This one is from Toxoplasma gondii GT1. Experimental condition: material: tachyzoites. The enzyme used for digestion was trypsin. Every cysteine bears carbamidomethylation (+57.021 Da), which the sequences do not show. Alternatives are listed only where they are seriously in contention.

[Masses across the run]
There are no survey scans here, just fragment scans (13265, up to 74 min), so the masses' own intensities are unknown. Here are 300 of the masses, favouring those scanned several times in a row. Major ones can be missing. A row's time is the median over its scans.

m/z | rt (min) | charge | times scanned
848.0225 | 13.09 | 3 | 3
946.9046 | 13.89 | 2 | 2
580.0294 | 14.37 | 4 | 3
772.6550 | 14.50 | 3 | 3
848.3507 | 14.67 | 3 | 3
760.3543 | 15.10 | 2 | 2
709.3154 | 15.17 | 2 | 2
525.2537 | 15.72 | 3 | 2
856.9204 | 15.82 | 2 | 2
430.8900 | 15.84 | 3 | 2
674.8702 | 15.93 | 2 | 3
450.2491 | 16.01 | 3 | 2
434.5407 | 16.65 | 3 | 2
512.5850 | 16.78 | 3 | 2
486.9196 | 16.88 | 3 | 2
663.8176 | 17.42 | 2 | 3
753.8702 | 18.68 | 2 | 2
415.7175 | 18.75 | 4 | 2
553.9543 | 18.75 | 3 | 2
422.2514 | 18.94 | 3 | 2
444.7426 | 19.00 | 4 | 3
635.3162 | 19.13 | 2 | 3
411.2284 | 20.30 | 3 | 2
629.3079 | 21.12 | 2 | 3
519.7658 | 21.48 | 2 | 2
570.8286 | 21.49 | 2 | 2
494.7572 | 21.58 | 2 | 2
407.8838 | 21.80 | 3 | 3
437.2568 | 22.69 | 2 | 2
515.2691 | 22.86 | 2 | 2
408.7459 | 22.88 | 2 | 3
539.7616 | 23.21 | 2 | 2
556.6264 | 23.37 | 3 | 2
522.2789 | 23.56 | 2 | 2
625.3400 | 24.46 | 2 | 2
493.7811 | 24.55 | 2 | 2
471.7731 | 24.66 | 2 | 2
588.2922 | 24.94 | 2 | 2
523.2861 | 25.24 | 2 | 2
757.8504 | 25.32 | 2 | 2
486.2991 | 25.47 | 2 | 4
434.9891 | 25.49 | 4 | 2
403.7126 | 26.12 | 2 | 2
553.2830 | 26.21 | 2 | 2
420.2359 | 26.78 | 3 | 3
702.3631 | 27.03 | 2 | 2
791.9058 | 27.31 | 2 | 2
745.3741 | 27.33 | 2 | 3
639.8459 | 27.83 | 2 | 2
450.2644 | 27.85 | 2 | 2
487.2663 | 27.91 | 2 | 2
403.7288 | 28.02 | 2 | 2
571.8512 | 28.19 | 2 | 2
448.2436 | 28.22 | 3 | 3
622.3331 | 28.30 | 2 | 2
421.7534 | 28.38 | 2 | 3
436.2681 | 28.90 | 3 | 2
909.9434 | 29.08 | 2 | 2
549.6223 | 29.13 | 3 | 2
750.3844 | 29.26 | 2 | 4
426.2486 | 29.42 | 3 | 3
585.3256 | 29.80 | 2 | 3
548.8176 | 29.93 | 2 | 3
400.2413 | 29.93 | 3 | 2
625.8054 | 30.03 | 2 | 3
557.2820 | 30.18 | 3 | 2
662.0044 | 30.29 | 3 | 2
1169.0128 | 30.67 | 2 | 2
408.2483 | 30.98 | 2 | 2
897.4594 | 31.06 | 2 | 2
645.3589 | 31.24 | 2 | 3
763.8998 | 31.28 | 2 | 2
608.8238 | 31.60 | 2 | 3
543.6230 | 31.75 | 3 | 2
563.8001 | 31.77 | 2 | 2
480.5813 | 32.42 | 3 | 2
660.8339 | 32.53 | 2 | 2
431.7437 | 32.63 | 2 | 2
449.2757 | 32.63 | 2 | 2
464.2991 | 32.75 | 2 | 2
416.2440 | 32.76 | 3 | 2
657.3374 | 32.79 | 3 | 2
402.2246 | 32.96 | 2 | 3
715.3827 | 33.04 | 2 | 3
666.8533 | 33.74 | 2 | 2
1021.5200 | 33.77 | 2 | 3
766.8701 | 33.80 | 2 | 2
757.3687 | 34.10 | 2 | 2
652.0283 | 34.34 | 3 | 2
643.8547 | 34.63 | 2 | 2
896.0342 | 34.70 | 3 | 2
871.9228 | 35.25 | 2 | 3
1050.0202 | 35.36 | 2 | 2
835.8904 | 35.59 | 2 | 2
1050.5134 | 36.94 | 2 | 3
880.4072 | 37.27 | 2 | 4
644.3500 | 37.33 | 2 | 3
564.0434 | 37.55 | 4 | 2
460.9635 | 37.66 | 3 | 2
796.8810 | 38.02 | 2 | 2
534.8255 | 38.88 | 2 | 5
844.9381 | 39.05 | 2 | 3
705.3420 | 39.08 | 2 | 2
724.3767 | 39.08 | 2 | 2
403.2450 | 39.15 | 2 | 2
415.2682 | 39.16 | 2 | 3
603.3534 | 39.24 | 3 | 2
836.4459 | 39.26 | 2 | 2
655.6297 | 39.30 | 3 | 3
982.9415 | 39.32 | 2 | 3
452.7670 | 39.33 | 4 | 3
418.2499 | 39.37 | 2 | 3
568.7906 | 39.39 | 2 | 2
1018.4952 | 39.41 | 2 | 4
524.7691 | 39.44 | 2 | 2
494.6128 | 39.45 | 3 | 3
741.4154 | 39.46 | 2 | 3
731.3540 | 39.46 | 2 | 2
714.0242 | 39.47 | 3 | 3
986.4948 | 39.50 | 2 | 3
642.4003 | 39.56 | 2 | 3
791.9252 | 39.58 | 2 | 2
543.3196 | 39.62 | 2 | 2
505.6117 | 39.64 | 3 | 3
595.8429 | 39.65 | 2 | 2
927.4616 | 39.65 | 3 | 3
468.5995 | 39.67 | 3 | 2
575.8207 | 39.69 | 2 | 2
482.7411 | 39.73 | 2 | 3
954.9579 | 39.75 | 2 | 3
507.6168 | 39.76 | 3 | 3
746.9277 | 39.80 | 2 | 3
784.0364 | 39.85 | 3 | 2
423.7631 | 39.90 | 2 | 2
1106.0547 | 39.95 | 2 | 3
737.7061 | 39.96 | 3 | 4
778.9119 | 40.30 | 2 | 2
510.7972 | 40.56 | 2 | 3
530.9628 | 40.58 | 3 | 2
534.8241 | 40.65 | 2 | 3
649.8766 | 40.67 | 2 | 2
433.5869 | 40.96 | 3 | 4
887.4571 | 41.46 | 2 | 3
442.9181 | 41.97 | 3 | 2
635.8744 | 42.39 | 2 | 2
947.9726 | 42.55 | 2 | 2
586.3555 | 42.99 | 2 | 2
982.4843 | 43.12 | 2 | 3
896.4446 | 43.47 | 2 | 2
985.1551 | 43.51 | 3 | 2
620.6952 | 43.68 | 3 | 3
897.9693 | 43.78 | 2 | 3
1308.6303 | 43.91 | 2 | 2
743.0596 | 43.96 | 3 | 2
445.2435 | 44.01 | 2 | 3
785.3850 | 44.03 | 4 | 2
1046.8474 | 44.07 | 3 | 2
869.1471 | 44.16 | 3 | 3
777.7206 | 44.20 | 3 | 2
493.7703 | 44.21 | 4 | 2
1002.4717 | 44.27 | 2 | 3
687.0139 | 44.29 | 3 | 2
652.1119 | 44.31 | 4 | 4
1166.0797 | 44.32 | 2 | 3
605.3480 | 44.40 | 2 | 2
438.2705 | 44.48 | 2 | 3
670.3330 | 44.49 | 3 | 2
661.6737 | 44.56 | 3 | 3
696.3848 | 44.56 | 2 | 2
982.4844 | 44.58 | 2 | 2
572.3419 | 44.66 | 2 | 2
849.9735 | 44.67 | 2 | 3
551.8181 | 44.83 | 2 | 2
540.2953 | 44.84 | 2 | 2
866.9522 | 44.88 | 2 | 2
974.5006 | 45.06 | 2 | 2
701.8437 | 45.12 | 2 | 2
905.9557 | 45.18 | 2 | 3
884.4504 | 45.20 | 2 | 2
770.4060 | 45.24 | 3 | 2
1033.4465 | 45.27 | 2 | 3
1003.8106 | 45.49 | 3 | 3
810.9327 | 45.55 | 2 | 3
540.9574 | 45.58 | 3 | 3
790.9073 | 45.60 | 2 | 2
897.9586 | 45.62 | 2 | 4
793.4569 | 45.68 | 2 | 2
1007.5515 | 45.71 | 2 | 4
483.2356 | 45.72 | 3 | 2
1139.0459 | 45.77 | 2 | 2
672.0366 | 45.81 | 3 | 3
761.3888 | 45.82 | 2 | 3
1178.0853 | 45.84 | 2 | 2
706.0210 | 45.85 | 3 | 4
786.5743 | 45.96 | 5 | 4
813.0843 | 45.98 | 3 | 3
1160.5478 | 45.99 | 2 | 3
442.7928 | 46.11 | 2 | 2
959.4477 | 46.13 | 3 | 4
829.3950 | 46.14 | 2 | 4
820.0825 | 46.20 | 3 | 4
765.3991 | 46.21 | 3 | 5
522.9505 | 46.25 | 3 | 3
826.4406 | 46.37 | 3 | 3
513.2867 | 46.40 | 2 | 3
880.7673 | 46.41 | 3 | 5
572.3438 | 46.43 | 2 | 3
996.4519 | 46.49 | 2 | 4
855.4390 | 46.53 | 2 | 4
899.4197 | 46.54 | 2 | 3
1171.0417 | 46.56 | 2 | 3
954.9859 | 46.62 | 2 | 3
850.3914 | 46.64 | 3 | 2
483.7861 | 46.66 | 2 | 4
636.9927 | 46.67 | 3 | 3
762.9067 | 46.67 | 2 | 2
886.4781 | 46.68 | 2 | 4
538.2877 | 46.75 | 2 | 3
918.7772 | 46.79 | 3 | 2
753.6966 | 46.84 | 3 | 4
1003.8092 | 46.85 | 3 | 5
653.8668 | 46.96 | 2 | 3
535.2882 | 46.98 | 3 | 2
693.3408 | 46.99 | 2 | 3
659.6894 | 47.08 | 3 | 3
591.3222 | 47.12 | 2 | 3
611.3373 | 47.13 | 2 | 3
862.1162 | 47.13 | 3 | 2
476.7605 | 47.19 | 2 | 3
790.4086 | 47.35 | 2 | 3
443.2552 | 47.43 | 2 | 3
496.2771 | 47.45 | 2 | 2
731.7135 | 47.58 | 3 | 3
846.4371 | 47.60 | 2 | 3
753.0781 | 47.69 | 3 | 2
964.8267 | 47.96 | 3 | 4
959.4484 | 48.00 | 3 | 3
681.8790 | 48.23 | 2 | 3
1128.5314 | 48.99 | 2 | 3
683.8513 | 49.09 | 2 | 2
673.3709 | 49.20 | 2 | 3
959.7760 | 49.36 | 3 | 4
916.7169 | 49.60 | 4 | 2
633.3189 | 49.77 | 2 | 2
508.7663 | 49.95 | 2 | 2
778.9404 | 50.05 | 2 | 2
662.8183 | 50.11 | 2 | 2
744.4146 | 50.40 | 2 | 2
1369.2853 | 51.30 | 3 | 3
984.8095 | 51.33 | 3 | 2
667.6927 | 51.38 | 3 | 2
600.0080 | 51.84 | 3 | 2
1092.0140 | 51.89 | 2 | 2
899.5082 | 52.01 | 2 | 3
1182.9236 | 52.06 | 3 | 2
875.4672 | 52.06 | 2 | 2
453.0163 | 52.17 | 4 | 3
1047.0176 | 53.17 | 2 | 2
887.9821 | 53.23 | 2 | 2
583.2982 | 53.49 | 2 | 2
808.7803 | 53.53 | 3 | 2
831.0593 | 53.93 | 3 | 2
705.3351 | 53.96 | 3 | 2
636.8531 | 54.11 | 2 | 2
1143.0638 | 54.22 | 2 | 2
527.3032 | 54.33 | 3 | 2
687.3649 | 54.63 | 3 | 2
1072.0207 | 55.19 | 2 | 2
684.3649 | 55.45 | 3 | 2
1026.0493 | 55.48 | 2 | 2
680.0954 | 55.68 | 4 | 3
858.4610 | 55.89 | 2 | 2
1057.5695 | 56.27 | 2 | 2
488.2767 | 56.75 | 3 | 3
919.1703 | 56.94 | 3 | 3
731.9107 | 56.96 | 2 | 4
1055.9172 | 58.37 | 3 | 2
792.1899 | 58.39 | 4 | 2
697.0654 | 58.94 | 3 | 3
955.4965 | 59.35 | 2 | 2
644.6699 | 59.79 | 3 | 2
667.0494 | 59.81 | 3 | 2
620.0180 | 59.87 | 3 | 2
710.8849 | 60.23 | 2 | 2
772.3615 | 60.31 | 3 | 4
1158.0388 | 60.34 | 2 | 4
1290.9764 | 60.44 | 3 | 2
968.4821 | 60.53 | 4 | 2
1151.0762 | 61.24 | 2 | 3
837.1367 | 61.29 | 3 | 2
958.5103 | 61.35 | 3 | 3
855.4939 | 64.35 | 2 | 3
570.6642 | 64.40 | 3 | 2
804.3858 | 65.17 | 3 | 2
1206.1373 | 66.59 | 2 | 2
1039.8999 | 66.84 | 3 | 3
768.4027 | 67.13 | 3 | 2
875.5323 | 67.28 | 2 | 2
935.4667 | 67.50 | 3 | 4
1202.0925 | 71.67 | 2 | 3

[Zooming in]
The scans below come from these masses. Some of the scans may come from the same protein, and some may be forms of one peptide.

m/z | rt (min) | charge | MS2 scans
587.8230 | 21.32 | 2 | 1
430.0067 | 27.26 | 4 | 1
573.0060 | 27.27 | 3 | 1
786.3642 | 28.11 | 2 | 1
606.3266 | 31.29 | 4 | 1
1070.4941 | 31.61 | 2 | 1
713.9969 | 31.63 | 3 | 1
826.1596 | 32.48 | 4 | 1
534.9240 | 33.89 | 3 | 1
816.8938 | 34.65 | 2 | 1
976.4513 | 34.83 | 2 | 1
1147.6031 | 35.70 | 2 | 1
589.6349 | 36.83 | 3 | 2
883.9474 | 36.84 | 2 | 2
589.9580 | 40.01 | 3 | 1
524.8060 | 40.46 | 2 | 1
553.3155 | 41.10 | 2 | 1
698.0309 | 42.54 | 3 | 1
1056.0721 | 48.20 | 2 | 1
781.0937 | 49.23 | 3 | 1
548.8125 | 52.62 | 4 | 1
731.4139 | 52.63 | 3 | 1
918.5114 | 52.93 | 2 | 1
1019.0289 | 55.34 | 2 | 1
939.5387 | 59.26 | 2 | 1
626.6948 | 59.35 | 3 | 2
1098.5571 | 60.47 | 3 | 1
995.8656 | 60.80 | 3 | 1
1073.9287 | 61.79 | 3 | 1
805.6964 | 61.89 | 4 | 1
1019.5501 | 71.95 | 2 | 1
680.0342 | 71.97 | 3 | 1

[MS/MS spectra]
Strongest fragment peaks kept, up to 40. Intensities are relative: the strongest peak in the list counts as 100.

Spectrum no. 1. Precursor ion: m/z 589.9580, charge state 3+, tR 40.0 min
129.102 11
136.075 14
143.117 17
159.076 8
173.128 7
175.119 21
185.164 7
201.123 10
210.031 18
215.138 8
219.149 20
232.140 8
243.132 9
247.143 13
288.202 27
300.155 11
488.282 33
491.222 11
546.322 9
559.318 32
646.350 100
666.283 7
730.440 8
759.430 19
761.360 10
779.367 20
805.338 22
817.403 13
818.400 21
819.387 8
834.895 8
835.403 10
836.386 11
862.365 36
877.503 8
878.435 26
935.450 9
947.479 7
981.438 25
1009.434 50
Ion assignments: 175.119 [y1+]; 288.202 [y2+]; 488.282 [y4+]; 559.318 [y5+]; 646.350 [y6+]; 759.430 [y7+]; 761.360 [y14++]; 834.895 [y15++]; 247.143 [b2+]; 805.338 [b7+]; 862.365 [b8+]; 1009.434 [b9+]; 219.149 [a2+]; 981.438 [a9+]; 159.076 [int SA]; 173.128 [int IS-CO]; 201.123 [int IS]; 215.138 [int EL-CO]; 243.132 [int EL]; 835.403 [y15++ iso1]
Best candidate: VFDRDGN[Deamidated]GFISAAELR (fairly high, 95%)

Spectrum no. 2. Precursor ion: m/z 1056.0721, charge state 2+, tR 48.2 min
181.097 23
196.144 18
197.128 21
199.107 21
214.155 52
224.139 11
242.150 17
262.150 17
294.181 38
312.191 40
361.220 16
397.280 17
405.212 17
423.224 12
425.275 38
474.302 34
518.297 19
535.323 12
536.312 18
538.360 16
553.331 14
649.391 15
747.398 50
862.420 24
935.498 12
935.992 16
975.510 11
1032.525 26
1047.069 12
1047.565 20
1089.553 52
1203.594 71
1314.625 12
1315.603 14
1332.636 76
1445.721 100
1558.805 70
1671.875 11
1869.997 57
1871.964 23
Ion assignments: 262.150 [y2+]; 361.220 [y3+]; 474.302 [y4+]; 747.398 [y7+]; 862.420 [y8+]; 975.510 [y9+]; 1032.525 [y10+]; 1089.553 [y11+]; 1203.594 [y12+]; 1332.636 [y13+]; 1445.721 [y14+]; 1558.805 [y15+]; 1671.875 [y16+]; 1869.997 [y18+]; 935.498 [y18++]; 242.150 [b2+]; 553.331 [b5+]; 1314.625 [y13-H2O+]; 1315.603 [y13-NH3+]; 224.139 [b2-H2O+]; 423.224 [b4-NH3+]; 535.323 [b5-H2O+]; 536.312 [b5-NH3+]; 649.391 [b6-NH3+]; 214.155 [a2+]; 1047.069 [precursor-H2O++]; 1047.565 [precursor-NH3++]; 181.097 [int PT-H2O]; 199.107 [int PT]; 294.181 [int IPT-H2O]; 312.191 [int IPT]; 425.275 [int IPTI]; 538.360 [int PTIIL]; 935.992 [y18++ iso1]
Best candidate: QIPTIILENGGLDSADIVSR (high, 99%)

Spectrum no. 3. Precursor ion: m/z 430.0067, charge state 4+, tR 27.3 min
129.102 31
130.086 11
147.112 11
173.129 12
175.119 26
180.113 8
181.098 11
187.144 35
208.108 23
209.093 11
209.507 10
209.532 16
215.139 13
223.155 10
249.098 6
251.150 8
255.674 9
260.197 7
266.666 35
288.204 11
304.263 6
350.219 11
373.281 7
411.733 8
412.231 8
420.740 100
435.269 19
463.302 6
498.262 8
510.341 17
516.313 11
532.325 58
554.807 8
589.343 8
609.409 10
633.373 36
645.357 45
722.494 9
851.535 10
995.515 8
Ion assignments: 147.112 [y1+]; 260.197 [y2+]; 373.281 [y3+]; 187.144 [y3++]; 510.341 [y4+]; 255.674 [y4++]; 609.409 [y5+]; 722.494 [y6+]; 851.535 [y7+]; 995.515 [b9+]; 498.262 [b9++]; 554.807 [b10++]; 129.102 [y1-H2O+]; 130.086 [y1-NH3+]; 350.219 [int LVH]; 463.302 [int LVHI]
Best candidate: LKEHASSLELVHIIK (high, 99%)

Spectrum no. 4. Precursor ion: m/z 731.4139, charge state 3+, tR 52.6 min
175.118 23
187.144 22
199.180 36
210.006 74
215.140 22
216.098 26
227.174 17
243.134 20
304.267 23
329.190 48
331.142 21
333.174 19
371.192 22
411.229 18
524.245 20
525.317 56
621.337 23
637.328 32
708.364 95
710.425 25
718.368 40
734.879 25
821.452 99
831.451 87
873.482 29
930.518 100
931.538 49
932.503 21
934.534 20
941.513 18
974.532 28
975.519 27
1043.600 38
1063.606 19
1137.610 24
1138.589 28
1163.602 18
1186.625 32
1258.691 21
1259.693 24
Ion assignments: 333.174 [y3+]; 718.368 [y6+]; 831.451 [y7+]; 930.518 [y8+]; 1043.600 [y9+]; 1258.691 [y11+]; 524.245 [b5+]; 637.328 [b6+]; 708.364 [b7+]; 821.452 [b8+]; 411.229 [b8++]; 934.534 [b9+]; 621.337 [y11-NH3++]; 199.180 [int IL-CO]; 216.098 [int SQ]; 227.174 [int IL]; 243.134 [int LE]; 371.192 [int LEQ]; 1259.693 [y11+ iso1]
Best candidate: SLHDALAILSQLVLEQKGEK (high, 99%)

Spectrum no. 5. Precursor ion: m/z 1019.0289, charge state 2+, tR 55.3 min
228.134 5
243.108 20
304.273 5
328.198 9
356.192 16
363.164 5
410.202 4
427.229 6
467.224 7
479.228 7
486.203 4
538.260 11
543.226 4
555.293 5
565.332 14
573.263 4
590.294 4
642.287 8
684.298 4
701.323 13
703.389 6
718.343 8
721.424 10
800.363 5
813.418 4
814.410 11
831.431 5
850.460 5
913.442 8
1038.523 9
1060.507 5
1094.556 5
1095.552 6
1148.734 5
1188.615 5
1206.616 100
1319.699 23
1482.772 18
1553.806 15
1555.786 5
Ion assignments: 565.332 [y5+]; 721.424 [y7+]; 850.460 [y8+]; 1038.523 [y10+]; 1206.616 [y12+]; 1319.699 [y13+]; 1482.772 [y14+]; 1553.806 [y15+]; 243.108 [b3+]; 356.192 [b4+]; 555.293 [b6+]; 718.343 [b7+]; 831.431 [b8+]; 1188.615 [y12-H2O+]; 467.224 [b5-NH3+]; 538.260 [b6-NH3+]; 701.323 [b7-NH3+]; 813.418 [b8-H2O+]; 814.410 [b8-NH3+]; 328.198 [a4+]; 228.134 [int NL]; 363.164 [int QAY]; 427.229 [int ANLQ]; 486.203 [int PAGME]; 543.226 [int PAGMEG]
Best candidate: GANLQAYLPAGMEGVSALFK (high, 99%)

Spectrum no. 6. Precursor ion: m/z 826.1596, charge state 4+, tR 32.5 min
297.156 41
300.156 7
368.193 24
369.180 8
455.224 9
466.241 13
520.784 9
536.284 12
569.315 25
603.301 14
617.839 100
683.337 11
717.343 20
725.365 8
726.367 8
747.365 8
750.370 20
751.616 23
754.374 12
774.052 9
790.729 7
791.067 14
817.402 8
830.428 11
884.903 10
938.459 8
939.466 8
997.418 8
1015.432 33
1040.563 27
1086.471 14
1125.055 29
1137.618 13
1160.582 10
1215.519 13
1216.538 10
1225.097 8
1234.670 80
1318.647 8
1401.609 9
Ion assignments: 466.241 [y4+]; 603.301 [y5+]; 717.343 [y6+]; 830.428 [y7+]; 1040.563 [y9+]; 520.784 [y9++]; 1137.618 [y10+]; 569.315 [y10++]; 1234.670 [y11+]; 617.839 [y11++]; 1125.055 [y20++]; 750.370 [y20+++]; 774.052 [y21+++]; 1225.097 [y22++]; 300.156 [b3+]; 754.374 [b8+]; 297.156 [int PAQ]; 368.193 [int PAQA]; 455.224 [int PAQAS]
Best candidate: EAVPAQASVEAPTQDENSKDPPPLINHGFSR (fairly high, 90%)

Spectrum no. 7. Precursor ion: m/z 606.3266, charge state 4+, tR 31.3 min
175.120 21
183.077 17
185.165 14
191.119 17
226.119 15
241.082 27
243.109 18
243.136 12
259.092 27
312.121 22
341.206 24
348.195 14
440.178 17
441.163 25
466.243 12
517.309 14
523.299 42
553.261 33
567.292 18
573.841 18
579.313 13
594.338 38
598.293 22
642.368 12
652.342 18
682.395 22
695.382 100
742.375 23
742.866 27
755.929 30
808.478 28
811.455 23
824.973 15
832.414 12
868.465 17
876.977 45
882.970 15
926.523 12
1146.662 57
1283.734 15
Ion assignments: 523.299 [y4+]; 594.338 [y5+]; 695.382 [y6+]; 348.195 [y6++]; 808.478 [y7+]; 1146.662 [y10+]; 573.841 [y10++]; 1283.734 [y11+]; 642.368 [y11++]; 755.929 [y13++]; 876.977 [y15++]; 926.523 [y16++]; 811.455 [y14-NH3++]; 868.465 [y15-NH3++]; 183.077 [b2-NH3+]; 312.121 [b3-NH3+]; 440.178 [b4-H2O+]; 441.163 [b4-NH3+]; 553.261 [b5-H2O+]; 652.342 [b6-H2O+]; 742.375 [b13-H2O++]; 742.866 [b13-NH3++]; 226.119 [int PQ]; 241.082 [int EE-H2O]; 243.109 [int NQ]; 243.136 [int EL]; 259.092 [int EE]
Best candidate: QAEELVNQNIHPQIITAGYRK (fairly high, 90%)

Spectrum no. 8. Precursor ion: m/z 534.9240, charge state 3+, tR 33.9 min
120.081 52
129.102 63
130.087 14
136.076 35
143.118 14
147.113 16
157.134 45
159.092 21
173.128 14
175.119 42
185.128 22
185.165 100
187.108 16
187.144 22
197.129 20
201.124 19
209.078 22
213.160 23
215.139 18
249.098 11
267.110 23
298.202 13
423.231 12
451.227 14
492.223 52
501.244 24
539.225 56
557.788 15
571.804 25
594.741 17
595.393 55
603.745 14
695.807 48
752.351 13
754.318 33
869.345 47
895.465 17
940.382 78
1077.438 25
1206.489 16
Ion assignments: 175.119 [y1+]; 492.223 [y4+]; 754.318 [y6+]; 869.345 [y7+]; 940.382 [y8+]; 1077.438 [y9+]; 539.225 [y9++]; 1206.489 [y10+]; 603.745 [y10++]; 695.807 [y12++]; 752.351 [y13++]; 213.160 [b2+]; 594.741 [y10-H2O++]; 185.165 [a2+]; 157.134 [int IA-CO]; 185.128 [int IA]; 249.098 [int EH-H2O]; 267.110 [int EH]; 451.227 [int AIEH]; 120.081 [imm(F)]
Best candidate: VIAIEHADFDGMER (high, 99%)

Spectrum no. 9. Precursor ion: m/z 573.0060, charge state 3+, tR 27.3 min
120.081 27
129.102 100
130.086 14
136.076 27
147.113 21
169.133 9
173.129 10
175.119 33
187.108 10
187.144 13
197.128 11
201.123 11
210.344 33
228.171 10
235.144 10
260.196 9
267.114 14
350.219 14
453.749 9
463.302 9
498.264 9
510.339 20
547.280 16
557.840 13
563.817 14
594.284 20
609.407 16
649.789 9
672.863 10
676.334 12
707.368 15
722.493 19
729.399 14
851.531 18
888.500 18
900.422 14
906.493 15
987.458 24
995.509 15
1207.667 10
Same neutral mass as scan 3, at another charge and at about the same time. Shared peaks include that scan's b9++, y1+, y2+, y3++, y4+, y5+, y6+ and y7+.
Ion assignments: 147.113 [y1+]; 260.196 [y2+]; 187.144 [y3++]; 510.339 [y4+]; 609.407 [y5+]; 722.493 [y6+]; 851.531 [y7+]; 995.509 [b9+]; 498.264 [b9++]; 1207.667 [b11+]; 672.863 [b12++]; 729.399 [b13++]; 129.102 [y1-H2O+]; 130.086 [y1-NH3+]; 350.219 [int LVH]; 463.302 [int LVHI]
Best candidate: LKEHASSLELVHIIK (high, 99%)

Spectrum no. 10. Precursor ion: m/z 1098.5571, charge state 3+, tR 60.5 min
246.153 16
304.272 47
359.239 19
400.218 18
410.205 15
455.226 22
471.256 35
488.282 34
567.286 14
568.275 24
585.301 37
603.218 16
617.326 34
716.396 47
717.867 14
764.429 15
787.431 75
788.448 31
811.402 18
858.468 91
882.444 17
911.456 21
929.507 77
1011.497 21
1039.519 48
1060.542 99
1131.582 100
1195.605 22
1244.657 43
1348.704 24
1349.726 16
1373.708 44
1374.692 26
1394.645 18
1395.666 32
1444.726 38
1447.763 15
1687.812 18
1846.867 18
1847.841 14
Ion assignments: 246.153 [y2+]; 359.239 [y3+]; 488.282 [y4+]; 617.326 [y5+]; 716.396 [y6+]; 787.431 [y7+]; 858.468 [y8+]; 929.507 [y9+]; 1060.542 [y10+]; 1131.582 [y11+]; 1244.657 [y12+]; 1373.708 [y13+]; 1444.726 [y14+]; 1846.867 [y19+]; 400.218 [b4+]; 471.256 [b5+]; 585.301 [b6+]; 911.456 [b10+]; 1039.519 [b11+]; 1348.704 [b14+]; 1447.763 [b15+]; 567.286 [b6-H2O+]; 568.275 [b6-NH3+]; 455.226 [int PTGAQ]
Best candidate: ASQLANPTGAQPLVVCGGGAAELAMAAAVEELAR (high, 99%)

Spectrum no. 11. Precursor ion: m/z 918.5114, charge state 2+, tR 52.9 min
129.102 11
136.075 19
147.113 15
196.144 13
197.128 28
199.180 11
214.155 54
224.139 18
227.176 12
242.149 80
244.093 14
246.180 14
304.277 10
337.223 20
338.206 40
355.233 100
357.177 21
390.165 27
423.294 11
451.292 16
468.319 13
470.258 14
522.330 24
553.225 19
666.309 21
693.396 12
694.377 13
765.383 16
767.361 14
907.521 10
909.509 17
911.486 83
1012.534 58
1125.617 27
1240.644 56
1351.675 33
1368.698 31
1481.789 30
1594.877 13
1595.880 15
Ion assignments: 147.113 [y1+]; 246.180 [y2+]; 522.330 [y4+]; 911.486 [y7+]; 1012.534 [y8+]; 1125.617 [y9+]; 1240.644 [y10+]; 1368.698 [y11+]; 1481.789 [y12+]; 1594.877 [y13+]; 242.149 [b2+]; 355.233 [b3+]; 468.319 [b4+]; 129.102 [y1-H2O+]; 1351.675 [y11-NH3+]; 224.139 [b2-H2O+]; 337.223 [b3-H2O+]; 338.206 [b3-NH3+]; 451.292 [b4-NH3+]; 693.396 [b6-H2O+]; 694.377 [b6-NH3+]; 907.521 [b8-H2O+]; 214.155 [a2+]; 909.509 [precursor-H2O++]; 199.180 [int LL-CO]; 227.176 [int LL]; 244.093 [int QD]; 357.177 [int LQD]; 390.165 [int PYE]; 470.258 [int LLQD]; 553.225 [int PYEY]; 666.309 [int PYEYL]; 765.383 [int PYEYLV]; 136.075 [imm(Y)]; 1595.880 [y13+ iso1]
Best candidate: QLLLQDITPYEYLVK (high, 99%)

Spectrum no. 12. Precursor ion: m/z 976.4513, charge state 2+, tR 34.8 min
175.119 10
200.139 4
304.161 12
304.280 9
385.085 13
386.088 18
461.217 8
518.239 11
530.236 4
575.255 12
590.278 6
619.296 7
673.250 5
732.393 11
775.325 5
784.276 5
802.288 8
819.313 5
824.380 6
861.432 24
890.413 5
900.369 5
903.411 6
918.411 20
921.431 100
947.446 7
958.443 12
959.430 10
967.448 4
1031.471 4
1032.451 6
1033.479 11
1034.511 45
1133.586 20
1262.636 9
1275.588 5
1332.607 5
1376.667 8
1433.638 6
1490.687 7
Ion assignments: 590.278 [y5+]; 824.380 [y7+]; 921.431 [y8+]; 1034.511 [y9+]; 1133.586 [y10+]; 1262.636 [y11+]; 1376.667 [y12+]; 819.313 [b8+]; 1031.471 [b10+]; 1490.687 [b14+]; 903.411 [y8-H2O+]; 673.250 [b7-NH3+]; 802.288 [b8-NH3+]; 900.369 [b9-H2O+]; 967.448 [precursor-H2O++]
Best candidate: TGSSENNEVLPSFQDAEK (fairly high, 90%)

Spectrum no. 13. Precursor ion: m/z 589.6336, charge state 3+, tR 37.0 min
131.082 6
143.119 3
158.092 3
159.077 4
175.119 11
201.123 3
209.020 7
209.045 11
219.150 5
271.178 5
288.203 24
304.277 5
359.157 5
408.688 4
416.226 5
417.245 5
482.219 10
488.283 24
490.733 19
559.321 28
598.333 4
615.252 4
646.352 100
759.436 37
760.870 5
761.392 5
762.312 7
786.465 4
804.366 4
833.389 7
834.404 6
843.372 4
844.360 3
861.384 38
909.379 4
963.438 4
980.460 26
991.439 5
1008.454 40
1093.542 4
Compared with scan 1, the neutral mass is about 0.97 Da lighter. Recurring here: scan 1's y1+, y2+, y4+, y5+, y6+ and y7+. Moved by the same mass, divided by the ion's charge: scan 1's b7+ to 804.366, b8+ to 861.384, b9+ to 1008.454, y14++ to 760.870, y15++ to 834.404.
Ion assignments: 175.119 [y1+]; 288.203 [y2+]; 417.245 [y3+]; 488.283 [y4+]; 559.321 [y5+]; 646.352 [y6+]; 759.436 [y7+]; 760.870 [y14++]; 834.404 [y15++]; 804.366 [b7+]; 861.384 [b8+]; 1008.454 [b9+]; 158.092 [y1-NH3+]; 271.178 [y2-NH3+]; 843.372 [b8-H2O+]; 844.360 [b8-NH3+]; 219.150 [a2+]; 833.389 [a8+]; 980.460 [a9+]; 131.082 [int SA-CO]; 159.077 [int SA]; 201.123 [int IS]; 359.157 [int SAAE]
Best candidate: VFDRDGNGFISAAELR (high, 99%)

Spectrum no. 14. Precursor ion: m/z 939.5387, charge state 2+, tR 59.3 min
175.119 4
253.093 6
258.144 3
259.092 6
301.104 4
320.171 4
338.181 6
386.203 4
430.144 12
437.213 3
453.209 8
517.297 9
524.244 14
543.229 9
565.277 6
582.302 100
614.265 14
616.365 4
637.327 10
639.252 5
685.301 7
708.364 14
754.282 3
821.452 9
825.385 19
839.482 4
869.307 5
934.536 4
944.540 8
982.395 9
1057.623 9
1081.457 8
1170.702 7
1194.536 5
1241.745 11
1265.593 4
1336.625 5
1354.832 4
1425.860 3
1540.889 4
Relative to scan 4, the neutral mass is about 314.16 Da lighter. Recurring here: scan 4's b5+, b6+, b7+, b8+ and b9+. Moved by the same mass: scan 4's y7+ to 517.297 (y4+ here), y8+ to 616.365 (y5+ here), y11+ to 944.540 (y8+ here).
Ion assignments: 517.297 [y4+]; 616.365 [y5+]; 944.540 [y8+]; 1057.623 [y9+]; 1170.702 [y10+]; 1241.745 [y11+]; 1354.832 [y12+]; 1425.860 [y13+]; 1540.889 [y14+]; 839.482 [y15++]; 338.181 [b3+]; 453.209 [b4+]; 524.244 [b5+]; 637.327 [b6+]; 708.364 [b7+]; 821.452 [b8+]; 934.536 [b9+]; 258.144 [y2-NH3+]; 386.203 [y3-H2O+]; 320.171 [b3-H2O+]; 437.213 [int LHDA]
Best candidate: SLHDALAILSQLVLEQK (high, 99%)

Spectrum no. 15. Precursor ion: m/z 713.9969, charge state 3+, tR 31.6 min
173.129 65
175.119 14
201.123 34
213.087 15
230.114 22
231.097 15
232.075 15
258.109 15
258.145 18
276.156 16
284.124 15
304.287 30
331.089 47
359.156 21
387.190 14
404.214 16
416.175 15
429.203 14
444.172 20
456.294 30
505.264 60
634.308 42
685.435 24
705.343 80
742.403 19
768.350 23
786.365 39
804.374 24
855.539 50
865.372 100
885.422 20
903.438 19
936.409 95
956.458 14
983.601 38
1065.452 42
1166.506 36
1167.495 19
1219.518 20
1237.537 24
Ion assignments: 276.156 [y2+]; 404.214 [y3+]; 505.264 [y4+]; 634.308 [y5+]; 705.343 [y6+]; 865.372 [y7+]; 936.409 [y8+]; 1065.452 [y9+]; 1166.506 [y10+]; 1237.537 [y11+]; 201.123 [b2+]; 804.374 [b8+]; 903.438 [b9+]; 258.145 [y2-H2O+]; 387.190 [y3-NH3+]; 1219.518 [y11-H2O+]; 786.365 [b8-H2O+]; 173.129 [a2+]; 213.087 [int TE-H2O]; 230.114 [int TQ]; 231.097 [int TE]; 232.075 [int AC]; 258.109 [int QE]; 359.156 [int TQE]
Best candidate: SLTQESSAVATEACAETQEK (high, 99%)

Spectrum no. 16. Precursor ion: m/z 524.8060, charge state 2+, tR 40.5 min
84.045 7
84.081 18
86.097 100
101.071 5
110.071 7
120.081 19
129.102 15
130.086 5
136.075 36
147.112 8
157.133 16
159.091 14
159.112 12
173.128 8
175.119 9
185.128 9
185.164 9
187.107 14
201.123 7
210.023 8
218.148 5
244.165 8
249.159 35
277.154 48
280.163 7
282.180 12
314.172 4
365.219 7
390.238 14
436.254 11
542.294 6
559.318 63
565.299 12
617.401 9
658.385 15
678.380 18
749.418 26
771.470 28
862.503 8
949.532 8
Ion assignments: 147.112 [y1+]; 218.148 [y2+]; 365.219 [y3+]; 436.254 [y4+]; 565.299 [y5+]; 678.380 [y6+]; 749.418 [y7+]; 862.503 [y8+]; 949.532 [y9+]; 187.107 [b2+]; 129.102 [y1-H2O+]; 130.086 [y1-NH3+]; 201.123 [y2-NH3+]; 282.180 [b3-H2O+]; 159.112 [a2+]; 157.133 [int LA-CO]; 185.128 [int LA]; 314.172 [int AIE]; 84.045 [imm(E-H2O)]; 84.081 [imm(K-NH3)]; 86.097 [imm(L/I)]; 120.081 [imm(F)]
Best candidate: VSLAIEAFAK (high, 99%)

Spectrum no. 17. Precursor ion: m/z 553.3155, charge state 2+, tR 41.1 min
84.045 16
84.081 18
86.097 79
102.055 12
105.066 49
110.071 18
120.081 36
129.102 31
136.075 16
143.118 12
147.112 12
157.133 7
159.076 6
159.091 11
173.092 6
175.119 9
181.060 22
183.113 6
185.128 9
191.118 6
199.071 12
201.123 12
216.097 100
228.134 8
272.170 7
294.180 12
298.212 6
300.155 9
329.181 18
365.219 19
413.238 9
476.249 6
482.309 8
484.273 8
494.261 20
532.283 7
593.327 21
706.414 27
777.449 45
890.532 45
Ion assignments: 147.112 [y1+]; 294.180 [y2+]; 365.219 [y3+]; 494.261 [y4+]; 593.327 [y5+]; 706.414 [y6+]; 777.449 [y7+]; 890.532 [y8+]; 216.097 [b2+]; 329.181 [b3+]; 129.102 [y1-H2O+]; 476.249 [y4-H2O+]; 199.071 [b2-NH3+]; 157.133 [int LA-CO]; 185.128 [int LA]; 298.212 [int LAL]; 300.155 [int VEA]; 413.238 [int ALVE]; 84.045 [imm(E-H2O)]; 84.081 [imm(K-NH3)]; 86.097 [imm(L/I)]; 102.055 [imm(E)]; 120.081 [imm(F)]
Best candidate: SQLALVEAFK (high, 99%)

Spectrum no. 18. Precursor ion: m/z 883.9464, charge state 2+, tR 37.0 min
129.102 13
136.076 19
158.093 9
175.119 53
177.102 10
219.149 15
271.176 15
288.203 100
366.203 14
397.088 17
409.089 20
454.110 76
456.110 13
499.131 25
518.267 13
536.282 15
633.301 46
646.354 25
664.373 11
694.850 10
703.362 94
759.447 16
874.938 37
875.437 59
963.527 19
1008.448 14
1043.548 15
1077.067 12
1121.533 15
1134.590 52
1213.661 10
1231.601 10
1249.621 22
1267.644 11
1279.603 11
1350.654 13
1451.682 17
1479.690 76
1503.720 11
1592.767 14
The same neutral mass as scan 13, in a different charge state and at about the same time. Shared peaks include that scan's b9+, y1+, y2+, y6+ and y7+.
Ion assignments: 175.119 [y1+]; 288.203 [y2+]; 646.354 [y6+]; 759.447 [y7+]; 963.527 [y9+]; 1134.590 [y11+]; 1249.621 [y12+]; 703.362 [y13++]; 518.267 [b4+]; 633.301 [b5+]; 1008.448 [b9+]; 1121.533 [b10+]; 1279.603 [b12+]; 1350.654 [b13+]; 1479.690 [b14+]; 1592.767 [b15+]; 158.093 [y1-NH3+]; 271.176 [y2-NH3+]; 1231.601 [y12-H2O+]; 694.850 [y13-NH3++]; 1503.720 [y14-NH3+]; 219.149 [a2+]; 874.938 [precursor-H2O++]; 875.437 [precursor-NH3++]
Best candidate: VFDRDGNGFISAAELR (high, 99%)

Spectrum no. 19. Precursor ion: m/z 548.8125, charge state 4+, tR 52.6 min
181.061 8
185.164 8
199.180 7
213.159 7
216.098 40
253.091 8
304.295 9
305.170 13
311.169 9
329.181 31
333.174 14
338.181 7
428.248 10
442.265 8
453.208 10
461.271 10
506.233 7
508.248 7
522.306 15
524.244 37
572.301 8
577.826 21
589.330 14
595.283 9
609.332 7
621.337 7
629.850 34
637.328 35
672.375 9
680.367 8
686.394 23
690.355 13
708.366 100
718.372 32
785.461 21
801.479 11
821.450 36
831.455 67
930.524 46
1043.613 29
Same neutral mass as scan 4, in a different charge state and at about the same time. Shared peaks include that scan's b6+, b7+, b8+, y3+, y6+, y7+, y8+ and y9+.
Ion assignments: 333.174 [y3+]; 461.271 [y4+]; 589.330 [y5+]; 718.372 [y6+]; 831.455 [y7+]; 930.524 [y8+]; 1043.613 [y9+]; 522.306 [y9++]; 629.850 [y11++]; 686.394 [y12++]; 338.181 [b3+]; 453.208 [b4+]; 524.244 [b5+]; 637.328 [b6+]; 708.366 [b7+]; 821.450 [b8+]; 572.301 [y5-NH3+]; 577.826 [y10-NH3++]; 621.337 [y11-NH3++]; 506.233 [b5-H2O+]; 690.355 [b7-H2O+]; 609.332 [a6+]; 680.367 [a7+]; 185.164 [int LV-CO]; 213.159 [int LV]; 216.098 [int SQ]; 253.091 [int HD]; 311.169 [int LSQ-H2O]; 329.181 [int LSQ]; 428.248 [int SQLV]; 442.265 [int ILSQ]
Best candidate: SLHDALAILSQLVLEQKGEK (high, 99%)

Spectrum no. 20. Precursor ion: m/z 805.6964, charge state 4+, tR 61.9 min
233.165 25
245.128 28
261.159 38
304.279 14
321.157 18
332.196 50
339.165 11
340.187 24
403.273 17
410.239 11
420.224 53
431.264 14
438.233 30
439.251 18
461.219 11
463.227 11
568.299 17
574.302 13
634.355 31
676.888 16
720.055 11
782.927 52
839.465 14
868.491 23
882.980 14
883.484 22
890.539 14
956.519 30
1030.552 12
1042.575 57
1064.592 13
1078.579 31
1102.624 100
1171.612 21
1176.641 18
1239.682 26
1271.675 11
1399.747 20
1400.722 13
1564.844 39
Ion assignments: 890.539 [y7+]; 1102.624 [y9+]; 1239.682 [y10+]; 676.888 [y11++]; 1564.844 [y13+]; 782.927 [y13++]; 839.465 [y14++]; 882.980 [y15++]; 956.519 [y16++]; 1078.579 [y18++]; 1176.641 [y20++]; 261.159 [b2+]; 332.196 [b3+]; 431.264 [b4+]; 868.491 [b9+]; 233.165 [a2+]; 403.273 [a4+]; 245.128 [int PF]; 339.165 [int PGPS]; 438.233 [int PGPSV]; 463.227 [int PDIH]; 883.484 [y15++ iso1]
Best candidate: FIAVPGPSVPVPFFSLPDIHPDQVVYILR (fairly high, 90%)

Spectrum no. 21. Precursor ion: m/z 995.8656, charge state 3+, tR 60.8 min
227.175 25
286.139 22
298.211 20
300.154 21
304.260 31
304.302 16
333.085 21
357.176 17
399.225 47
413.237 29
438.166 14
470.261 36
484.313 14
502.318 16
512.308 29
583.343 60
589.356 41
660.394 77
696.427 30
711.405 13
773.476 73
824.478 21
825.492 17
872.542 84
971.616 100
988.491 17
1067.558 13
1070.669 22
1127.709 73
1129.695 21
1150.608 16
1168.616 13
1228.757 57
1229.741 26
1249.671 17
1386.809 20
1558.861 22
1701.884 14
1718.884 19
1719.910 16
Ion assignments: 502.318 [y4+]; 589.356 [y5+]; 660.394 [y6+]; 773.476 [y7+]; 872.542 [y8+]; 971.616 [y9+]; 1070.669 [y10+]; 1127.709 [y11+]; 1228.757 [y12+]; 1386.809 [y14+]; 1558.861 [y16+]; 1718.884 [y17+]; 227.175 [b2+]; 298.211 [b3+]; 413.237 [b4+]; 512.308 [b5+]; 583.343 [b6+]; 696.427 [b7+]; 824.478 [b8+]; 1067.558 [b10+]; 1168.616 [b11+]; 484.313 [y4-H2O+]; 1701.884 [y17-NH3+]; 1150.608 [b11-H2O+]; 1249.671 [b12-H2O+]; 286.139 [int ADV]; 300.154 [int LAD]; 333.085 [int CGD]; 357.176 [int ADVA]; 399.225 [int LADV]
Best candidate: ILADVALQQDTVCGDGTTGVVVLASELLK (high, 99%)

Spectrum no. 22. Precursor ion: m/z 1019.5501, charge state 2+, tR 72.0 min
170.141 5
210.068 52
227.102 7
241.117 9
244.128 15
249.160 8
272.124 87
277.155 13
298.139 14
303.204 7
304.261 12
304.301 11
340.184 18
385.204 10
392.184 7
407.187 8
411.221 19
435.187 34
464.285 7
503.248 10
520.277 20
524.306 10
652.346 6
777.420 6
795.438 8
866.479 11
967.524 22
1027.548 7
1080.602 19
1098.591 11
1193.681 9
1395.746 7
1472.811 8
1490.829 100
Ion assignments: 464.285 [y4+]; 795.438 [y7+]; 866.479 [y8+]; 967.524 [y9+]; 1080.602 [y10+]; 1193.681 [y11+]; 1490.829 [y14+]; 272.124 [b3+]; 435.187 [b4+]; 777.420 [y7-H2O+]; 1472.811 [y14-H2O+]; 244.128 [a3+]; 249.160 [int YL-CO]; 277.155 [int YL]; 298.139 [int PAE]; 411.221 [int LPAE]; 524.306 [int PAELL]
Best candidate: DGVYLPAELLTASMLAFVK (high, 99%)

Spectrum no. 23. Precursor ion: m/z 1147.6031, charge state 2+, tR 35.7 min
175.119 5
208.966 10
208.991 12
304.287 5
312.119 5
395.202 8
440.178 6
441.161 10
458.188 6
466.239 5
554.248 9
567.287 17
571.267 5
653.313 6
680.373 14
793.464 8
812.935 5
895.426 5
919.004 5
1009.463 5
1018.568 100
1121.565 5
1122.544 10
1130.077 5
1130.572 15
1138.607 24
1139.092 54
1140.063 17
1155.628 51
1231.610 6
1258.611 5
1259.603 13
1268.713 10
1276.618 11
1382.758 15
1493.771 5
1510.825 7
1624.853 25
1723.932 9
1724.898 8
Against scan 7, the neutral mass is about 128.09 Da lighter. Moved by the same mass, divided by the ion's charge: scan 7's y6+ to 567.287 (y5+ here), y10+ to 1018.568 (y9+ here), y11+ to 1155.628 (y10+ here), y15++ to 812.935 (y14++ here).
Ion assignments: 175.119 [y1+]; 395.202 [y3+]; 466.239 [y4+]; 567.287 [y5+]; 680.373 [y6+]; 793.464 [y7+]; 1018.568 [y9+]; 1155.628 [y10+]; 1268.713 [y11+]; 1382.758 [y12+]; 1510.825 [y13+]; 1624.853 [y14+]; 812.935 [y14++]; 1723.932 [y15+]; 919.004 [y16++]; 458.188 [b4+]; 571.267 [b5+]; 1276.618 [b11+]; 1493.771 [y13-NH3+]; 312.119 [b3-NH3+]; 440.178 [b4-H2O+]; 441.161 [b4-NH3+]; 554.248 [b5-NH3+]; 653.313 [b6-NH3+]; 895.426 [b8-NH3+]; 1009.463 [b9-NH3+]; 1121.565 [b10-H2O+]; 1122.544 [b10-NH3+]; 1258.611 [b11-H2O+]; 1259.603 [b11-NH3+]; 1138.607 [precursor-H2O++]; 1139.092 [precursor-NH3++]
Best candidate: QAEELVNQNIHPQIITAGYR (high, 99%)

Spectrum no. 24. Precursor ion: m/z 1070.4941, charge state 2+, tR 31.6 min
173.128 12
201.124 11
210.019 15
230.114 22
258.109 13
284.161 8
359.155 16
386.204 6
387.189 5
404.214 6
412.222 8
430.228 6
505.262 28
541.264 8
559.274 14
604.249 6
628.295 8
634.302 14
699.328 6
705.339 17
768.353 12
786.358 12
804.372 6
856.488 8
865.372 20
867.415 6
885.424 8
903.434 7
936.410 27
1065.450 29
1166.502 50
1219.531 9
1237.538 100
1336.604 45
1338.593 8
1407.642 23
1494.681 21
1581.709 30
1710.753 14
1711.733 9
Same neutral mass as scan 15, at another charge and at about the same time. The peaks in common include scan 15's y4+, y5+, y6+, y7+, y8+, y9+, y10+ and y11+.
Ion assignments: 404.214 [y3+]; 505.262 [y4+]; 634.302 [y5+]; 705.339 [y6+]; 865.372 [y7+]; 936.410 [y8+]; 1065.450 [y9+]; 1166.502 [y10+]; 1237.538 [y11+]; 1336.604 [y12+]; 1407.642 [y13+]; 1494.681 [y14+]; 1581.709 [y15+]; 1710.753 [y16+]; 201.124 [b2+]; 430.228 [b4+]; 559.274 [b5+]; 804.372 [b8+]; 903.434 [b9+]; 386.204 [y3-H2O+]; 387.189 [y3-NH3+]; 1219.531 [y11-H2O+]; 284.161 [b3-H2O+]; 412.222 [b4-H2O+]; 541.264 [b5-H2O+]; 628.295 [b6-H2O+]; 786.358 [b8-H2O+]; 885.424 [b9-H2O+]; 173.128 [a2+]; 230.114 [int TQ]; 258.109 [int QE]; 359.155 [int TQE]
Best candidate: SLTQESSAVATEACAETQEK (high, 99%)

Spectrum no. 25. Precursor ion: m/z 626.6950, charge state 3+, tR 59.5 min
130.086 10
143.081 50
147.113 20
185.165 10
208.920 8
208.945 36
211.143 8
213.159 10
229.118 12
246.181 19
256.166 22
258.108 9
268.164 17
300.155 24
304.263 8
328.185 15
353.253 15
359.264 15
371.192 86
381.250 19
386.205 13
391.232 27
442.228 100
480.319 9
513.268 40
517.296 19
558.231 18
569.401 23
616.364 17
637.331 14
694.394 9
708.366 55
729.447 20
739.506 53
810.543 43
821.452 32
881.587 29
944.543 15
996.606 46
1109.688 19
The same neutral mass as scan 14, in a different charge state and at about the same time. Shared peaks include scan 14's b6+, b7+, b8+, y4+, y5+ and y8+.
Ion assignments: 147.113 [y1+]; 517.296 [y4+]; 616.364 [y5+]; 729.447 [y6+]; 944.543 [y8+]; 637.331 [b6+]; 708.366 [b7+]; 821.452 [b8+]; 130.086 [y1-NH3+]; 386.205 [y3-H2O+]; 256.166 [int ALA]; 300.155 [int DAL]; 371.192 [int LEQ]
Best candidate: SLHDALAILSQLVLEQK (high, 99%)

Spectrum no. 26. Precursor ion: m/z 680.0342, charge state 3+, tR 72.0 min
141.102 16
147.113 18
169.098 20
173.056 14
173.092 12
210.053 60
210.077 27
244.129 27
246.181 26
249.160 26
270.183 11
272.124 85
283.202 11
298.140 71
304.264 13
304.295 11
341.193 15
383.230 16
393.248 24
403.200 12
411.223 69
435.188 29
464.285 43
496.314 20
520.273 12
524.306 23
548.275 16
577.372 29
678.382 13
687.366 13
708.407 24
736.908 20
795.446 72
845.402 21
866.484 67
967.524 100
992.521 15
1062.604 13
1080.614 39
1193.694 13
The same neutral mass as scan 22, in a different charge state and at about the same time. Shared peaks include that scan's b3+, b4+, y4+, y7+, y8+, y9+, y10+ and y11+.
Ion assignments: 147.113 [y1+]; 246.181 [y2+]; 393.248 [y3+]; 464.285 [y4+]; 577.372 [y5+]; 708.407 [y6+]; 795.446 [y7+]; 866.484 [y8+]; 967.524 [y9+]; 1080.614 [y10+]; 1193.694 [y11+]; 173.056 [b2+]; 272.124 [b3+]; 435.188 [b4+]; 548.275 [b5+]; 845.402 [b8+]; 1062.604 [y10-H2O+]; 736.908 [y14-H2O++]; 244.129 [a3+]; 520.273 [a5+]; 141.102 [int PA-CO]; 169.098 [int PA]; 173.092 [int TA]; 298.140 [int PAE]; 403.200 [int ASML]; 411.223 [int LPAE]; 524.306 [int PAELL]
Best candidate: DGVYLPAELLTASMLAFVK (high, 99%)

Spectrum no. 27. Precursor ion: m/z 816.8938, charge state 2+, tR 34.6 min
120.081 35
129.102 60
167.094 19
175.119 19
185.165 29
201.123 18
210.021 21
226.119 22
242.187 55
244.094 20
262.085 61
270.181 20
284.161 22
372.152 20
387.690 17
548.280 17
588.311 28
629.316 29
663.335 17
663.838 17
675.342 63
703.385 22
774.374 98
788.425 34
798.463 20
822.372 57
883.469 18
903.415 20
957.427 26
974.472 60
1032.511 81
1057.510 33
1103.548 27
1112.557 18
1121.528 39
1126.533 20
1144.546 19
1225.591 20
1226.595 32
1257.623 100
Ion assignments: 175.119 [y1+]; 588.311 [y5+]; 675.342 [y6+]; 788.425 [y7+]; 1103.548 [y9+]; 201.123 [a2+]
Best candidate: EVATEEWISPQSTR (fairly high, 90%); alternatively TCIPGAPLPGGSDYAR isolated at M+1 (very low, 5%)
The fragments do not clearly separate these candidates.

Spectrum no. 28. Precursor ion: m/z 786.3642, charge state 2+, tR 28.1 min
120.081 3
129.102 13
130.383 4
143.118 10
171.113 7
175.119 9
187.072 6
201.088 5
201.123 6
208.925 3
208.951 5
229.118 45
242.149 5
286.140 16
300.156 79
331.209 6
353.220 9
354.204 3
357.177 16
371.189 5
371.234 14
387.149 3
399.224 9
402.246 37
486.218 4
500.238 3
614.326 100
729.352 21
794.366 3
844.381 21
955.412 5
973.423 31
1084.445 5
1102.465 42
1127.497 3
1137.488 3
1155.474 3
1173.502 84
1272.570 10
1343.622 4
Ion assignments: 175.119 [y1+]; 331.209 [y3+]; 402.246 [y4+]; 614.326 [y6+]; 729.352 [y7+]; 844.381 [y8+]; 973.423 [y9+]; 1102.465 [y10+]; 1173.502 [y11+]; 1272.570 [y12+]; 229.118 [b2+]; 300.156 [b3+]; 399.224 [b4+]; 955.412 [y9-H2O+]; 1084.445 [y10-H2O+]; 201.123 [a2+]; 143.118 [int AV-CO]; 171.113 [int AV]; 187.072 [int DA]; 201.088 [int AE]; 242.149 [int AVA]; 286.140 [int DAV]; 357.177 [int DAVA]
Best candidate: IDAVAEEDDPDAGVR (high, 99%)

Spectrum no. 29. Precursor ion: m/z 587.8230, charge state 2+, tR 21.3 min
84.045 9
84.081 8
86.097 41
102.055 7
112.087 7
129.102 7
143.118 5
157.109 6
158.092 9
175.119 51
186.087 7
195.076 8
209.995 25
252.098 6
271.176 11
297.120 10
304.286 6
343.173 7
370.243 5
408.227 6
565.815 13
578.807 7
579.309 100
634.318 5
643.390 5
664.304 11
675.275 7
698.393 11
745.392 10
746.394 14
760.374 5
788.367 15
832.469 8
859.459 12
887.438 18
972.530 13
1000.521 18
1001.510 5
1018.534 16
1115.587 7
Ion assignments: 175.119 [y1+]; 832.469 [y7+]; 1018.534 [y9+]; 343.173 [b3+]; 788.367 [b7+]; 887.438 [b8+]; 1000.521 [b9+]; 157.109 [y1-H2O+]; 158.092 [y1-NH3+]; 271.176 [y2-NH3+]; 370.243 [y3-NH3+]; 408.227 [y7-NH3++]; 1001.510 [y9-NH3+]; 760.374 [a7+]; 972.530 [a9+]; 579.309 [precursor-NH3++]; 84.045 [imm(E-H2O)]; 86.097 [imm(L/I)]; 102.055 [imm(E)]; 112.087 [imm(R-NH3)]
Best candidate: RGEACTIVLR (high, 99%)

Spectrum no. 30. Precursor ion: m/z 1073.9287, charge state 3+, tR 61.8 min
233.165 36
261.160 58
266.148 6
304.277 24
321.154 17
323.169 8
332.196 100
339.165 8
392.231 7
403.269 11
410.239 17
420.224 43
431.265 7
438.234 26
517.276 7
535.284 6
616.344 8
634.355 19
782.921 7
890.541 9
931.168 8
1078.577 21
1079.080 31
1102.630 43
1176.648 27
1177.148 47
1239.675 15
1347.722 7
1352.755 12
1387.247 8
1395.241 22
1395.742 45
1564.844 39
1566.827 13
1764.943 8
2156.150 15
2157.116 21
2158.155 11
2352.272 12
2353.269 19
The same neutral mass as scan 20, at another charge and at about the same time. Shared peaks include scan 20's b4+, y7+, y9+, y10+, y13+, y13++, y18++ and y20++.
Ion assignments: 890.541 [y7+]; 1102.630 [y9+]; 1239.675 [y10+]; 1352.755 [y11+]; 1564.844 [y13+]; 782.921 [y13++]; 1764.943 [y15+]; 2156.150 [y18+]; 1078.577 [y18++]; 2352.272 [y20+]; 1176.648 [y20++]; 1395.241 [y25++]; 261.160 [b2+]; 332.196 [b3+]; 431.265 [b4+]; 233.165 [a2+]; 403.269 [a4+]; 339.165 [int PGPS]; 438.234 [int PGPSV]; 535.284 [int PGPSVP]; 1079.080 [y18++ iso1]; 1177.148 [y20++ iso1]; 1395.742 [y25++ iso1]; 2353.269 [y20+ iso1]
Best candidate: FIAVPGPSVPVPFFSLPDIHPDQVVYILR (fairly high, 90%)

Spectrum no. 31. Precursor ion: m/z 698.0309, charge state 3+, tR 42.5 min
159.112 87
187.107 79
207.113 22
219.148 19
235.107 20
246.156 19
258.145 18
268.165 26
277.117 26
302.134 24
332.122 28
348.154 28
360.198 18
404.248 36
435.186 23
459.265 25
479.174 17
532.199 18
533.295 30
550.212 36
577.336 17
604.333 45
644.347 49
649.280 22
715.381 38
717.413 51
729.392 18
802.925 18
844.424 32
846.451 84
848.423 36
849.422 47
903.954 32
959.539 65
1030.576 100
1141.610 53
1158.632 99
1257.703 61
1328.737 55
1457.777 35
Ion assignments: 404.248 [y3+]; 533.295 [y4+]; 604.333 [y5+]; 717.413 [y6+]; 846.451 [y7+]; 959.539 [y8+]; 1030.576 [y9+]; 1158.632 [y10+]; 1257.703 [y11+]; 1328.737 [y12+]; 1457.777 [y13+]; 729.392 [y13++]; 802.925 [y14++]; 903.954 [y16++]; 187.107 [b2+]; 258.145 [y2-H2O+]; 1141.610 [y10-NH3+]; 268.165 [b3-H2O+]; 159.112 [a2+]; 207.113 [int SF-CO]; 235.107 [int SF]; 277.117 [int FE]; 302.134 [int SVD]; 348.154 [int FEA]; 435.186 [int SFEA]; 479.174 [int DSFE]
Best candidate: VSVDSFEAVQALELAEKEK (high, 99%)

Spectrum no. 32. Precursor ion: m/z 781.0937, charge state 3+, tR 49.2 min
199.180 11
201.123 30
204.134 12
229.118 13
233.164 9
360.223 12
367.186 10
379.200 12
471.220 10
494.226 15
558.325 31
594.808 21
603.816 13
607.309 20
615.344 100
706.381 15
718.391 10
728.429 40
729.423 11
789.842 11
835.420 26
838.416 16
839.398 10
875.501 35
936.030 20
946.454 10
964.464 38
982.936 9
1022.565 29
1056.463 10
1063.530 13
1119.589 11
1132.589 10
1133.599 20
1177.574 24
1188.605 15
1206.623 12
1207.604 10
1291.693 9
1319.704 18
Ion assignments: 204.134 [y2+]; 360.223 [y4+]; 558.325 [y6+]; 615.344 [y7+]; 728.429 [y8+]; 875.501 [y9+]; 1022.565 [y10+]; 936.030 [y18++]; 471.220 [b5+]; 838.416 [b8+]; 1119.589 [b11+]; 1206.623 [b12+]; 603.816 [b12++]; 1319.704 [b13+]; 1188.605 [b12-H2O+]; 594.808 [b12-H2O++]; 201.123 [int SL]
Best candidate: AGLNDPNRPIASLFFLGPTGVGK (high, 99%)

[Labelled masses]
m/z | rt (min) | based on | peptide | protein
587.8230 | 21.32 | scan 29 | RGEACTIVLR | CCT-beta (S7UFS3)
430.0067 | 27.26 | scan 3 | LKEHASSLELVHIIK | CCT-beta (S7UFS3)
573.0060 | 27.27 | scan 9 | LKEHASSLELVHIIK | CCT-beta (S7UFS3)
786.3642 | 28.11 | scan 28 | IDAVAEEDDPDAGVR | DnaK family protein (S7UXF0)
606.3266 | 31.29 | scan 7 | QAEELVNQNIHPQIITAGYRK | CCT-beta (S7UFS3)
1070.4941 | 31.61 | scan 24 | SLTQESSAVATEACAETQEK | Uncharacterized protein (S7WBM6)
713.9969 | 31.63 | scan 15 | SLTQESSAVATEACAETQEK | Uncharacterized protein (S7WBM6)
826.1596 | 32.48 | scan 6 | EAVPAQASVEAPTQDENSKDPPPLINHGFSR | Uncharacterized protein (S7WBM6)
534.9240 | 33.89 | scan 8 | VIAIEHADFDGMER | CCT-beta (S7UFS3)
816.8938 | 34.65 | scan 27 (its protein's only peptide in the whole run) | EVATEEWISPQSTR | Transmembrane protein (S7W1F7) (rests on one peptide)
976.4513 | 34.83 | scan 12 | TGSSENNEVLPSFQDAEK | Uncharacterized protein (S7WBM6)
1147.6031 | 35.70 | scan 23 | QAEELVNQNIHPQIITAGYR | CCT-beta (S7UFS3)
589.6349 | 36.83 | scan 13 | VFDRDGNGFISAAELR | Calmodulin (A0A125YS28)
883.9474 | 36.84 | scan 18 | VFDRDGNGFISAAELR | Calmodulin (A0A125YS28)
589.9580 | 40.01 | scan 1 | VFDRDGN[Deamidated]GFISAAELR | Calmodulin (A0A125YS28)
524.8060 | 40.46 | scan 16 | VSLAIEAFAK | CCT-beta (S7UFS3)
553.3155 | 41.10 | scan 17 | SQLALVEAFK | MAG1
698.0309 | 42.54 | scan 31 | VSVDSFEAVQALELAEKEK | CCT-beta (S7UFS3)
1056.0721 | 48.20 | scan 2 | QIPTIILENGGLDSADIVSR | CCT-beta (S7UFS3)
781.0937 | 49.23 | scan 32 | AGLNDPNRPIASLFFLGPTGVGK | Putative ClpB (S7UMM6)
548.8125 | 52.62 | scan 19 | SLHDALAILSQLVLEQKGEK | CCT-beta (S7UFS3)
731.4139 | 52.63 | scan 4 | SLHDALAILSQLVLEQKGEK | CCT-beta (S7UFS3)
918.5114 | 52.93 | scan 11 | QLLLQDITPYEYLVK | DnaK family protein (S7UXF0)
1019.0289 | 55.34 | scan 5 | GANLQAYLPAGMEGVSALFK | Uncharacterized protein (S7WBM6)
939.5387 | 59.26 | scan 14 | SLHDALAILSQLVLEQK | CCT-beta (S7UFS3)
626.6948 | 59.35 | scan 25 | SLHDALAILSQLVLEQK | CCT-beta (S7UFS3)
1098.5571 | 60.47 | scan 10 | ASQLANPTGAQPLVVCGGGAAELAMAAAVEELAR | CCT-beta (S7UFS3)
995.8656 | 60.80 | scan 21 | ILADVALQQDTVCGDGTTGVVVLASELLK | CCT-beta (S7UFS3)
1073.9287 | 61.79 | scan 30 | FIAVPGPSVPVPFFSLPDIHPDQVVYILR | MAG1
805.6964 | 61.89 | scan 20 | FIAVPGPSVPVPFFSLPDIHPDQVVYILR | MAG1
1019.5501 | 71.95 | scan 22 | DGVYLPAELLTASMLAFVK | DnaK family protein (S7UXF0)
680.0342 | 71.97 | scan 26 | DGVYLPAELLTASMLAFVK | DnaK family protein (S7UXF0)

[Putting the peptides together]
- Scans 2, 3, 4, 7, 8, 9, 10, 14, 16, 19, 21, 23, 25, 29 and 31: 12 peptides of CCT-beta (TGGT1_243710, S7UFS3). These scans cover residues 87-136, 192-206, 259-277, 312-325, 370-379, 392-411, 430-463, 469-478 and 482-501 of its 568 residues.
- Scans 5, 6, 12, 15 and 24: 4 peptides of Uncharacterized protein (TGGT1_212210, S7WBM6). These scans cover residues 30-60 and 158-215 of its 280 residues.
- Scans 11, 22, 26 and 28: 3 peptides of DnaK family protein (TGGT1_226830, S7UXF0). These scans cover residues 187-205 and 481-510 of its 952 residues.
- Scans 17, 20 and 30: 2 peptides of MAG1 protein (MAG1, S7V482). These scans cover residues 169-197 and 409-418 of its 452 residues.